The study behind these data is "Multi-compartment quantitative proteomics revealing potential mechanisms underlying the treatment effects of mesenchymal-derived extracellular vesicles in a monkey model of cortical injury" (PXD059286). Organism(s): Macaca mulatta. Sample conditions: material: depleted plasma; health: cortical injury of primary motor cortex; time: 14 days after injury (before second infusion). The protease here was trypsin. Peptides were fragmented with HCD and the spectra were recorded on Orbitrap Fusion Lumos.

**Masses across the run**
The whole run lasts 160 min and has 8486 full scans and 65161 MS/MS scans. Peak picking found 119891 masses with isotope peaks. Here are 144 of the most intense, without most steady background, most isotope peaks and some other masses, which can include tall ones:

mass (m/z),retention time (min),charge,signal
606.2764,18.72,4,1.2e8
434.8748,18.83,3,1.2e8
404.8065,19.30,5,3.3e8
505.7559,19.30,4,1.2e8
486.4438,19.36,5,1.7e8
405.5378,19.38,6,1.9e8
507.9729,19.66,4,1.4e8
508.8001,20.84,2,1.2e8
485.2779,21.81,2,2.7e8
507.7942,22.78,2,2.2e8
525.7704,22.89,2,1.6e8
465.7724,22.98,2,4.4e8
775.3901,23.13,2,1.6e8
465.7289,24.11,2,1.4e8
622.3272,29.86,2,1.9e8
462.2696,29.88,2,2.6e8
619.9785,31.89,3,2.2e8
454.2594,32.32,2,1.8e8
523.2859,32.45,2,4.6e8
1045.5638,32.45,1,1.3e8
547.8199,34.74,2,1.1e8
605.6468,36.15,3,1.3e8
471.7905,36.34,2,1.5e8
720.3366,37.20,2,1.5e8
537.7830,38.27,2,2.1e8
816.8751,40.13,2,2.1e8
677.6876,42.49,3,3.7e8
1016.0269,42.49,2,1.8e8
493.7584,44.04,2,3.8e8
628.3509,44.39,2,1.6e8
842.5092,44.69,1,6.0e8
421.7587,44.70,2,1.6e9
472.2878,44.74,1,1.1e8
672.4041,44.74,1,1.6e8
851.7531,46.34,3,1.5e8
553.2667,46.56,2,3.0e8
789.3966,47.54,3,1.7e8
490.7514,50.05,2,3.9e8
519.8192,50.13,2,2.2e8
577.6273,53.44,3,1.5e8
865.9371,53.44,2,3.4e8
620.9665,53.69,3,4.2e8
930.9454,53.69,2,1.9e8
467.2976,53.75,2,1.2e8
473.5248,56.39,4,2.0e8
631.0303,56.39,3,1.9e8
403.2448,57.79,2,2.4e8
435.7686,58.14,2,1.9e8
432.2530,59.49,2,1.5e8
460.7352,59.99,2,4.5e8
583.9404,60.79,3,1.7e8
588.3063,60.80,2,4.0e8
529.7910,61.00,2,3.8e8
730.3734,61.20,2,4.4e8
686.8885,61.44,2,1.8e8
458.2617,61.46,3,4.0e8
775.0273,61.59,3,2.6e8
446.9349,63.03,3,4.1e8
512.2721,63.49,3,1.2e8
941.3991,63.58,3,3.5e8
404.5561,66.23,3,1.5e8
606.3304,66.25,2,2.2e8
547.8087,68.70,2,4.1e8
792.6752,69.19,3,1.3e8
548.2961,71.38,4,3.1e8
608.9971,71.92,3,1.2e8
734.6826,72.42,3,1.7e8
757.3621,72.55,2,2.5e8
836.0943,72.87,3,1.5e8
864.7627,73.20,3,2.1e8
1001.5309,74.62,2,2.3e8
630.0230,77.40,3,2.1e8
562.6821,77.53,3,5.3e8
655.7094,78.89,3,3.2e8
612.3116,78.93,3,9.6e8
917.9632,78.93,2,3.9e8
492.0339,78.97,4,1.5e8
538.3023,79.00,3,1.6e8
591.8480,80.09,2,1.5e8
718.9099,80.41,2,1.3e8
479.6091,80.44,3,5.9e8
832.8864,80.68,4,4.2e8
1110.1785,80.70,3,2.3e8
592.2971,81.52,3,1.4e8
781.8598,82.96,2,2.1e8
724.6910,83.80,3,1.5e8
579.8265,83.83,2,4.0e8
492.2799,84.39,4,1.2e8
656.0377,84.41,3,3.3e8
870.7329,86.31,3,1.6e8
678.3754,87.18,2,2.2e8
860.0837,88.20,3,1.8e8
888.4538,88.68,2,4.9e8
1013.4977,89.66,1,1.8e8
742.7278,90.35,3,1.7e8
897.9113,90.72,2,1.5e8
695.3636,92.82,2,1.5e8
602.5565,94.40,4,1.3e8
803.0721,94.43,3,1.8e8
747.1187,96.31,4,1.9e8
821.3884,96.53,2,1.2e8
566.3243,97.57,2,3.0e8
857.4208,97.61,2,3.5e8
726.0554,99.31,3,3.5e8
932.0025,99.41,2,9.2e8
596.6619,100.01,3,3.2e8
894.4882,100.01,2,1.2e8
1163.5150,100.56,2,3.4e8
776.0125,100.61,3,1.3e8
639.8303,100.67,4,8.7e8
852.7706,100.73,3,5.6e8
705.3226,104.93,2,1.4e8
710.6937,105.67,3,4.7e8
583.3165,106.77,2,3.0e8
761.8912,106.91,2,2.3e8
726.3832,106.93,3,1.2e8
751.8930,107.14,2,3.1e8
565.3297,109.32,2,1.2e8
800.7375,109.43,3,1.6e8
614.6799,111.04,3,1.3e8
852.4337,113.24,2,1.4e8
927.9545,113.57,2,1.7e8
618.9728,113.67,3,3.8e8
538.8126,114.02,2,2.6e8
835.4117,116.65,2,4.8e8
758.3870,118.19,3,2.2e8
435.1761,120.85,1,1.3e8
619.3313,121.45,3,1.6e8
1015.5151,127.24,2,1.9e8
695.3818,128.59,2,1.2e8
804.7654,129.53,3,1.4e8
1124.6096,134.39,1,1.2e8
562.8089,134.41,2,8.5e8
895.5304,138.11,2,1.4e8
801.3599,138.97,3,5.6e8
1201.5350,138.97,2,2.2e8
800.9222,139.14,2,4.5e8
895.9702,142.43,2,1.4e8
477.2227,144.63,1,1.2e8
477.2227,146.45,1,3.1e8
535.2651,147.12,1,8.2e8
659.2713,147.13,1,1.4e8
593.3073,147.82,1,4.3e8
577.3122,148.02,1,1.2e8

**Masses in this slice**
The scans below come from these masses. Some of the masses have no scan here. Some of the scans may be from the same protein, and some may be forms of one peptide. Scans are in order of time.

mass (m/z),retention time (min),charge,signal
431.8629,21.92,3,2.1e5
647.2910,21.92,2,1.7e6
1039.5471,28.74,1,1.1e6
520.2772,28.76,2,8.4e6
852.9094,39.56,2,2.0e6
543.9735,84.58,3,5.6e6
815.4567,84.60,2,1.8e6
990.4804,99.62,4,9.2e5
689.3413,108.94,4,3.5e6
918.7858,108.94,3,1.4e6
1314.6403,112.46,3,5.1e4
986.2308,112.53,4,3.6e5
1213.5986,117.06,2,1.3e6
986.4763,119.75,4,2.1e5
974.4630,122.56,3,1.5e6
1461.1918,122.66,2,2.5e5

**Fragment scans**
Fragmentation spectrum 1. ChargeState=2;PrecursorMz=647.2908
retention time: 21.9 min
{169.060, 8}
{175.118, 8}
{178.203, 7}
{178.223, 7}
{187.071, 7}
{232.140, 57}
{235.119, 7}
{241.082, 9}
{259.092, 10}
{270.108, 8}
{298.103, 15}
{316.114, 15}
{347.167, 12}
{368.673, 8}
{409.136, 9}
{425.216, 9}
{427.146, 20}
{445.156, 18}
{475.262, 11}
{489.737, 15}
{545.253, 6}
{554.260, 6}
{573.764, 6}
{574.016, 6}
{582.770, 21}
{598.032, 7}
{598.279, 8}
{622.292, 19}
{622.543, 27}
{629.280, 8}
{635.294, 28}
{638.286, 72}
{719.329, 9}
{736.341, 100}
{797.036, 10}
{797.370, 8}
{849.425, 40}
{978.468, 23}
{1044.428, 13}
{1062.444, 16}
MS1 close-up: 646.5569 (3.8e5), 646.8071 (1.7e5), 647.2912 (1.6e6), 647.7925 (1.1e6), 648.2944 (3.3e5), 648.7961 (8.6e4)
Sequence: EGEEITC(cam)KDGR, 99%
Source protein: Complement factor H (CFH, H9H3P6)
Interpreted peaks:
175.12,y1
232.14,y2
347.17,y3
475.26,y4
635.29,y5
736.34,y6
368.67,y6^2
849.43,y7
425.22,y7^2
978.47,y8
489.74,y8^2
554.26,y9^2
582.77,y10^2
187.07,b2
316.11,b3
445.16,b4
1062.44,b9
545.25,y9-H2O^2
573.76,y10-H2O^2
169.06,b2-H2O
298.10,b3-H2O
427.15,b4-H2O
1044.43,b9-H2O
638.29,prec-H2O^2
241.08,int. EE-H2O
259.09,int. EE

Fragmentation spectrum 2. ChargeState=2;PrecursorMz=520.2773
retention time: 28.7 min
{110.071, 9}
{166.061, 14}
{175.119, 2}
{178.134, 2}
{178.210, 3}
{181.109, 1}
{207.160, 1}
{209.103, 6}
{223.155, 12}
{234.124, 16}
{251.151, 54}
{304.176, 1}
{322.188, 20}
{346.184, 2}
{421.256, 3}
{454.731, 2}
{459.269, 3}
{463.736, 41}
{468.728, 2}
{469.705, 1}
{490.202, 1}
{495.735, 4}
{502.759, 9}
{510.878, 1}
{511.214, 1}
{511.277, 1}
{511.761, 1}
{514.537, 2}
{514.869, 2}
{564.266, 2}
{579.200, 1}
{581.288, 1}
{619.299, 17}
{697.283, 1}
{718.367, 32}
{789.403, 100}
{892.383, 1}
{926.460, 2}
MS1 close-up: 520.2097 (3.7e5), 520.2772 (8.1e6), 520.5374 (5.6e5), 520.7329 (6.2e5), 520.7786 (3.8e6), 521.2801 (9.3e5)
Sequence: LHAVC(cam)INGR, 99%
Source protein: Complement factor H (CFH, H9H3P6)
Interpreted peaks:
175.12,y1
346.18,y3
459.27,y4
619.30,y5
718.37,y6
789.40,y7
926.46,y8
463.74,y8^2
251.15,b2
322.19,b3
421.26,b4
581.29,b5
304.18,b3-H2O
223.16,a2
511.28,prec-H2O^2
511.76,prec-NH3^2
181.11,int. HA-CO
209.10,int. HA
110.07,immonium H

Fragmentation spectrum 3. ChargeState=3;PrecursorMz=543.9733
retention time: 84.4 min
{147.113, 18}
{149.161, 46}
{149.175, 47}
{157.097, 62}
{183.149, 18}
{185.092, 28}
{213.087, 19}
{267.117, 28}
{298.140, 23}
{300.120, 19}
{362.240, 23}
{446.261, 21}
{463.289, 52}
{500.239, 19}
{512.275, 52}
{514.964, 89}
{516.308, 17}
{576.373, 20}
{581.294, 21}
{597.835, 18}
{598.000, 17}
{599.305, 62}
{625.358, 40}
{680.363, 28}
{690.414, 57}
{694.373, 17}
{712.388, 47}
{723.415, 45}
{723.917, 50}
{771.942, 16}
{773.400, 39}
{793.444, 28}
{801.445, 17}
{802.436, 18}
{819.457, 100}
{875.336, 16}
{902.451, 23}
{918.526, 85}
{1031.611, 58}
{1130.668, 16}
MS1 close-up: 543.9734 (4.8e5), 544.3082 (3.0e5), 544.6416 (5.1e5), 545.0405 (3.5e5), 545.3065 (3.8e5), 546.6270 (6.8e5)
Sequence: SPN(deam)SIVIVENLTSKK, 98%
Source protein: Complement factor H (CFH, H9H3P6)
Interpreted peaks:
147.11,y1
362.24,y3
463.29,y4
576.37,y5
690.41,y6
819.46,y7
918.53,y8
1031.61,y9
516.31,y9^2
723.42,y13^2
771.94,y14^2
514.96,y14^3
185.09,b2
300.12,b3
500.24,b5
599.31,b6
712.39,b7
446.26,y4-NH3
801.45,y7-H2O
802.44,y7-NH3
581.29,b6-H2O
694.37,b7-H2O
793.44,b8-H2O
157.10,a2
213.09,int. PN(deam)
512.28,int. PN(deam)SIV
625.36,int. PN(deam)SIVI
723.92,y13^2 13C

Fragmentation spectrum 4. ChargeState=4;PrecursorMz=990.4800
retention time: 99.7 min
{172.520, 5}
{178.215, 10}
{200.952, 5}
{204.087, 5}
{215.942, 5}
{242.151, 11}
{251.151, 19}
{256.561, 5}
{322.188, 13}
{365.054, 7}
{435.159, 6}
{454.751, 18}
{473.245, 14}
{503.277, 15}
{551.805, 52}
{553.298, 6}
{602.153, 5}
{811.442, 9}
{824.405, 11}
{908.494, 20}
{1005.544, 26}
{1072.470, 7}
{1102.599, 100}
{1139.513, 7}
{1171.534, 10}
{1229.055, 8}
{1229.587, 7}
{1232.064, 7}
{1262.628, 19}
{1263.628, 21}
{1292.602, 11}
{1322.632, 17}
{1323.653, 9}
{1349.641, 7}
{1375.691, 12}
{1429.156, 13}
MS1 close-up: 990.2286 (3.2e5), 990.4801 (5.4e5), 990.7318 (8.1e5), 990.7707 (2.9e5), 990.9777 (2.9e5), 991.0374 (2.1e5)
Sequence: LHAVC(cam)INGRWDPEVTC(cam)SM(ox)AQIQLC(cam)PPPPQIPNSR isolated at M+1, 85%
Source protein: Complement factor H (CFH, H9H3P6)
Interpreted peaks:
473.25,y4
811.44,y7
908.49,y8
454.75,y8^2
1005.54,y9
503.28,y9^2
1102.60,y10
551.81,y10^2
1262.63,y11
251.15,b2
322.19,b3
1322.63,b11
824.41,b14^2
1171.53,b20^2
242.15,int. QI
1263.63,y11 13C

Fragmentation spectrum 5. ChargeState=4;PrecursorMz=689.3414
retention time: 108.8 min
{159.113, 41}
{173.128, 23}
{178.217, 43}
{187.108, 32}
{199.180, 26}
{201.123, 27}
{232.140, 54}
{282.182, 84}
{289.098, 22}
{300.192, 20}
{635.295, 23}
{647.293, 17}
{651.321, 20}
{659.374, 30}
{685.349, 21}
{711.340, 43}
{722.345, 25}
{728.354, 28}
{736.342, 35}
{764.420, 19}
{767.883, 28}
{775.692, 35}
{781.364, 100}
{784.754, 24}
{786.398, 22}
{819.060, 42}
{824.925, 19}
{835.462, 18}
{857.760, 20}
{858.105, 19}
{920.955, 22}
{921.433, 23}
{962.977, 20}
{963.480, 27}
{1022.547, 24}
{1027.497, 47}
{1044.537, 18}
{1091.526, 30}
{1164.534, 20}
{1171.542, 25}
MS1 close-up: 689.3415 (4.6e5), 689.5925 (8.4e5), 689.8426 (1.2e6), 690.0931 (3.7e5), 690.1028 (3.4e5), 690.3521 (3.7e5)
Relative to scan 1, the neutral mass is about 1460.77 Da heavier. Shared peaks include that scan's y2, y5 and y6.
Sequence: VSLLC(cam)QENYLIKEGEEITC(cam)KDGR, 99%
Source protein: Complement factor H (CFH, H9H3P6)
Interpreted peaks:
232.14,y2
635.30,y5
736.34,y6
1164.53,y10
647.29,y11^2
711.34,y12^2
767.88,y13^2
962.98,y16^2
1027.50,y17^2
1091.53,y18^2
1171.54,y19^2
781.36,y19^3
819.06,y20^3
187.11,b2
300.19,b3
282.18,b3-H2O
159.11,a2
173.13,int. SL-CO
201.12,int. SL
289.10,int. C(cam)Q
963.48,y16^2 13C

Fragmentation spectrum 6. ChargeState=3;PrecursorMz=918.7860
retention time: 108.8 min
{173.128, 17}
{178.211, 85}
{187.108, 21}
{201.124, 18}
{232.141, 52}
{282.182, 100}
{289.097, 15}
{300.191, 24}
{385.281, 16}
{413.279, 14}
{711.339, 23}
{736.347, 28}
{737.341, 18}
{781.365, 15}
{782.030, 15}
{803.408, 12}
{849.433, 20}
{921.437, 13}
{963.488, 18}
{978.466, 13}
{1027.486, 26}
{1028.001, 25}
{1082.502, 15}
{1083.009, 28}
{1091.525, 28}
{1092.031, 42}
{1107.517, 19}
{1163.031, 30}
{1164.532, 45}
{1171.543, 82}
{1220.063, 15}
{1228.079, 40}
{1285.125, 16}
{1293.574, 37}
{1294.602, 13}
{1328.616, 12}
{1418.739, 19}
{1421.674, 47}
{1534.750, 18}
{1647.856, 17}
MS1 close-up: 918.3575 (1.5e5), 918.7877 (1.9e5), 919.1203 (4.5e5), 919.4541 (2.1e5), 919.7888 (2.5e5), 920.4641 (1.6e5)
Same neutral mass as scan 5, in a different charge state and at about the same time. The peaks in common include that scan's b3, y2, y6, y10, y12^2, y17^2, y18^2 and y19^2.
Sequence: VSLLC(cam)QENYLIKEGEEITC(cam)KDGR, 99%
Source protein: Complement factor H (CFH, H9H3P6)
Interpreted peaks:
232.14,y2
736.35,y6
849.43,y7
978.47,y8
1164.53,y10
1293.57,y11
1421.67,y12
711.34,y12^2
1534.75,y13
1027.49,y17^2
1091.53,y18^2
1171.54,y19^2
1228.08,y20^2
187.11,b2
300.19,b3
413.28,b4
1107.52,b9
1647.86,b14
1083.01,y18-NH3^2
1163.03,y19-NH3^2
282.18,b3-H2O
385.28,a4
173.13,int. SL-CO
201.12,int. SL
289.10,int. C(cam)Q
1092.03,y18^2 13C

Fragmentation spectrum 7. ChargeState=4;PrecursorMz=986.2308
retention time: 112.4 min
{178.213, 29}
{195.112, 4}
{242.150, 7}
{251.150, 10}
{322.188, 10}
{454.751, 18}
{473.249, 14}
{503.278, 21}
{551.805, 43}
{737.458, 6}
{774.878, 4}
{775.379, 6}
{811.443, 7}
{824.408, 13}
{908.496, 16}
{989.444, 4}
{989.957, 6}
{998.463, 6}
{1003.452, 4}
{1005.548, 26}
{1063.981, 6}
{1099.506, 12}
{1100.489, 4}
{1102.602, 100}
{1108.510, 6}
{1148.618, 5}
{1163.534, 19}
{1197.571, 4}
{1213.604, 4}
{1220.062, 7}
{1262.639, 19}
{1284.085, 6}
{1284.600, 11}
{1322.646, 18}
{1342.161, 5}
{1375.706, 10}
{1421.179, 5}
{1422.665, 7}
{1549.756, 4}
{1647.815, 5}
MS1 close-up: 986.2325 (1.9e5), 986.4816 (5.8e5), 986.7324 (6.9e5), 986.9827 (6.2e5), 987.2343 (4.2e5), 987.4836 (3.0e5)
Sequence: LHAVC(cam)INGRWDPEVTC(cam)SMAQIQLC(cam)PPPPQIPNSR, 99%
Source protein: Complement factor H (CFH, H9H3P6)
Interpreted peaks:
473.25,y4
811.44,y7
908.50,y8
454.75,y8^2
1005.55,y9
503.28,y9^2
1102.60,y10
551.81,y10^2
1262.64,y11
1375.71,y12
251.15,b2
322.19,b3
1322.65,b11
774.88,b13^2
1647.82,b14
824.41,b14^2
998.46,b17^2
1063.98,b18^2
1099.51,b19^2
1163.53,b20^2
1220.06,b21^2
989.96,b17-NH3^2
195.11,int. PP
242.15,int. QI
775.38,b13^2 13C

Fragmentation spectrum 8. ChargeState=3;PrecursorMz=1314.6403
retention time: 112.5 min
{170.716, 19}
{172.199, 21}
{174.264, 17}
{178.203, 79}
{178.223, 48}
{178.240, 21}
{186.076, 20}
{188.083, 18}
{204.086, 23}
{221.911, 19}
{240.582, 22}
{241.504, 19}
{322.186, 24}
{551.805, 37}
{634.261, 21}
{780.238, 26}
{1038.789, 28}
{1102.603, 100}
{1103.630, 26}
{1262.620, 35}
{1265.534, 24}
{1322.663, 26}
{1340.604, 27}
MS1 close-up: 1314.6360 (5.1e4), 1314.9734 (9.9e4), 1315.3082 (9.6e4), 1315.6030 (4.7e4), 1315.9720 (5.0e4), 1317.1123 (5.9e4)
The same neutral mass as scan 7, at another charge and at about the same time. The peaks in common include that scan's b3, b11, y10, y10^2 and y11.
Sequence: LHAVC(cam)INGRWDPEVTC(cam)SMAQIQLC(cam)PPPPQIPNSR, 60%
Source protein: Complement factor H (CFH, H9H3P6), if the peptide is right
Interpreted peaks:
1102.60,y10
551.81,y10^2
1262.62,y11
322.19,b3
1322.66,b11

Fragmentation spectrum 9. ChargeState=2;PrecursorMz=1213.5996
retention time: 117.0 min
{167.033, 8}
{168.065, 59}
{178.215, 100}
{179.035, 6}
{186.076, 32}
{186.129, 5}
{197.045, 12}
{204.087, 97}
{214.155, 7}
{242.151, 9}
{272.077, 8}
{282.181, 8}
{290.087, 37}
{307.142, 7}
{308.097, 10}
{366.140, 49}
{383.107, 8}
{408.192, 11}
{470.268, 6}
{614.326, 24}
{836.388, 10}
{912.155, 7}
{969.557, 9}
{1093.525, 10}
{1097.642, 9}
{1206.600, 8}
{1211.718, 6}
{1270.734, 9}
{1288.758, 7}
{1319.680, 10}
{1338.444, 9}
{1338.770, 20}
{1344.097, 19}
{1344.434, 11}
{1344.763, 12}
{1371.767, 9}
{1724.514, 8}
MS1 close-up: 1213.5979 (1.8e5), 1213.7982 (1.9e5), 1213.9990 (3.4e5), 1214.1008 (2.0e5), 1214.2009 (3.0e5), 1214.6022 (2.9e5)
Relative to scan 6, this peptide measures about 328.15 Da lighter. Shifted by that mass: that scan's y6 to 408.19 (y3 here), y10 to 836.39 (y7 here), y12 to 1093.53 (y9 here), y13 to 1206.60 (y10 here).
Sequence: VSLLC(cam)QENYLIKEGEEITC(cam)K, 90%
Source protein: Complement factor H (CFH, H9H3P6)
Interpreted peaks:
307.14,y2
408.19,y3
836.39,y7
1093.53,y9
1206.60,y10
1319.68,y11
282.18,b3-H2O

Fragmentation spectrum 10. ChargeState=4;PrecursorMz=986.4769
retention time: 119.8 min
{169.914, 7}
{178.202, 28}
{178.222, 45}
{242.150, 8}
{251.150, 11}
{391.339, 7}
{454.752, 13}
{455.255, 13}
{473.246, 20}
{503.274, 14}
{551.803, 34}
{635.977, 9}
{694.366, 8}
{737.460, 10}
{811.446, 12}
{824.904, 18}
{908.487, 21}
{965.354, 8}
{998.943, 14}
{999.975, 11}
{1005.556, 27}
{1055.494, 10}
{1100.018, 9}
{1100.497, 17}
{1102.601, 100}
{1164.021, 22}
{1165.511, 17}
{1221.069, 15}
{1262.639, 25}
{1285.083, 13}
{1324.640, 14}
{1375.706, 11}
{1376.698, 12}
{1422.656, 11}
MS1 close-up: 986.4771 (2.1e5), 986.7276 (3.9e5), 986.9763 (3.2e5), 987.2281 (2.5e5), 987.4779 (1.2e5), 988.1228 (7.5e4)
Compared with scan 7, this peptide measures about 0.98 Da heavier. Recurring here: that scan's y8, y8^2, y9, y9^2, y10, y10^2, y11 and y12. Shifted by that mass, divided by the ion's charge: scan 7's b14^2 to 824.90, b17^2 to 998.94, b20^2 to 1164.02.
Sequence: LHAVC(cam)IN(deam)GRWDPEVTC(cam)SMAQIQLC(cam)PPPPQIPNSR, 75%
Source protein: Complement factor H (CFH, H9H3P6), if the peptide is right
Interpreted peaks:
473.25,y4
811.45,y7
908.49,y8
454.75,y8^2
1005.56,y9
503.27,y9^2
1102.60,y10
551.80,y10^2
1262.64,y11
1375.71,y12
251.15,b2
694.37,b6
824.90,b14^2
998.94,b17^2
1164.02,b20^2
242.15,int. QI
455.26,y8^2 13C
1376.70,y12 13C

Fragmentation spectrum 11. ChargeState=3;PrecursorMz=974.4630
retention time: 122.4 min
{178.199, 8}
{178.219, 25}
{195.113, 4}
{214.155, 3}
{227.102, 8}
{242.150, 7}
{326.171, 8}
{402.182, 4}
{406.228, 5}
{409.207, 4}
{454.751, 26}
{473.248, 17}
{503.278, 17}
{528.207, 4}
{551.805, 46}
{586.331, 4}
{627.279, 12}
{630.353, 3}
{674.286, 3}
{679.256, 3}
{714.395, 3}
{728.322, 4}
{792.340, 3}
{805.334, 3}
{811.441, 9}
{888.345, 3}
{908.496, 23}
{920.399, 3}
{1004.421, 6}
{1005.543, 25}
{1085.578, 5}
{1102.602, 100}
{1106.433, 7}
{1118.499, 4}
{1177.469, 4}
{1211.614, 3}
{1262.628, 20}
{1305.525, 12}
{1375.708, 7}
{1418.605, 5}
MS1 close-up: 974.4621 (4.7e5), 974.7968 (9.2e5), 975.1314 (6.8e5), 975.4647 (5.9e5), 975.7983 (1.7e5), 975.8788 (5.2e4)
Compared with scan 7, this peptide measures about 1020.53 Da lighter. The peaks in common include that scan's y8, y8^2, y9, y9^2, y10, y10^2, y11 and y12. Shifted by that mass: scan 7's b14 to 627.28 (b5 here).
Sequence: WDPEVTC(cam)SMAQIQLC(cam)PPPPQIPNSR, 99%
Source protein: Complement factor H (CFH, H9H3P6)
Interpreted peaks:
473.25,y4
586.33,y5
714.40,y6
811.44,y7
406.23,y7^2
908.50,y8
454.75,y8^2
1005.54,y9
503.28,y9^2
1102.60,y10
551.81,y10^2
1262.63,y11
1375.71,y12
528.21,b4
627.28,b5
728.32,b6
888.35,b7
1106.43,b9
1177.47,b10
1305.53,b11
1418.61,b12
1085.58,y10-NH3
195.11,int. PP
214.16,int. QI-CO
227.10,int. PE
242.15,int. QI
326.17,int. PEV
402.18,int. QLC(cam)
674.29,int. PEVTC(cam)S

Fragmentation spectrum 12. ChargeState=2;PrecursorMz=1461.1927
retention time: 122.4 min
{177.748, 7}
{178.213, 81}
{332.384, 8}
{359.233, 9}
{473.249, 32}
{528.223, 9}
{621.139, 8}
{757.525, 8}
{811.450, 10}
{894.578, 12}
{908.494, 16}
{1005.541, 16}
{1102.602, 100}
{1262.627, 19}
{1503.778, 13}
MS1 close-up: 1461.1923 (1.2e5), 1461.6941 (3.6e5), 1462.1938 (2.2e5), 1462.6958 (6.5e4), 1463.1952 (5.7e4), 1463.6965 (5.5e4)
Same neutral mass as scan 11, in a different charge state and at about the same time. The peaks in common include that scan's y4, y7, y8, y9, y10 and y11.
Sequence: WDPEVTC(cam)SMAQIQLC(cam)PPPPQIPNSR, 90%
Source protein: Complement factor H (CFH, H9H3P6)
Interpreted peaks:
473.25,y4
811.45,y7
908.49,y8
1005.54,y9
1102.60,y10
1262.63,y11
1503.78,y13

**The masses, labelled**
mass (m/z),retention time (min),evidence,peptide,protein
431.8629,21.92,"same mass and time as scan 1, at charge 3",EGEEITC(cam)KDGR,CFH
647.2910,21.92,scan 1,EGEEITC(cam)KDGR,CFH
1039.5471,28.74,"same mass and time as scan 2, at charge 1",LHAVC(cam)INGR,CFH
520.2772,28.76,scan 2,LHAVC(cam)INGR,CFH
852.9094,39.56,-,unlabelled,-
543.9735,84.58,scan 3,SPN(deam)SIVIVENLTSKK,CFH
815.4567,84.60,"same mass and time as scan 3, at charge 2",SPN(deam)SIVIVENLTSKK,CFH
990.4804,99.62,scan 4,LHAVC(cam)INGRWDPEVTC(cam)SM(ox)AQIQLC(cam)PPPPQIPNSR isolated at M+1,CFH
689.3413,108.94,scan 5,VSLLC(cam)QENYLIKEGEEITC(cam)KDGR,CFH
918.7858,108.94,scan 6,VSLLC(cam)QENYLIKEGEEITC(cam)KDGR,CFH
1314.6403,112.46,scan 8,LHAVC(cam)INGRWDPEVTC(cam)SMAQIQLC(cam)PPPPQIPNSR (uncertain),"CFH, if the peptide is right"
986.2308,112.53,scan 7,LHAVC(cam)INGRWDPEVTC(cam)SMAQIQLC(cam)PPPPQIPNSR,CFH
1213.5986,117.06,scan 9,VSLLC(cam)QENYLIKEGEEITC(cam)K,CFH
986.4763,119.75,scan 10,LHAVC(cam)IN(deam)GRWDPEVTC(cam)SMAQIQLC(cam)PPPPQIPNSR (uncertain),"CFH, if the peptide is right"
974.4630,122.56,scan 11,WDPEVTC(cam)SMAQIQLC(cam)PPPPQIPNSR,CFH
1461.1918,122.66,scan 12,WDPEVTC(cam)SMAQIQLC(cam)PPPPQIPNSR,CFH

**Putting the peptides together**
- Scans 1, 2, 3, 4, 5, 6, 7, 9, 11 and 12: 7 peptides of Complement factor H (CFH, H9H3P6). These scans cover residues 755-769, 788-821 and 835-857 of its 1235 residues. Scans 8 and 10 may belong here too.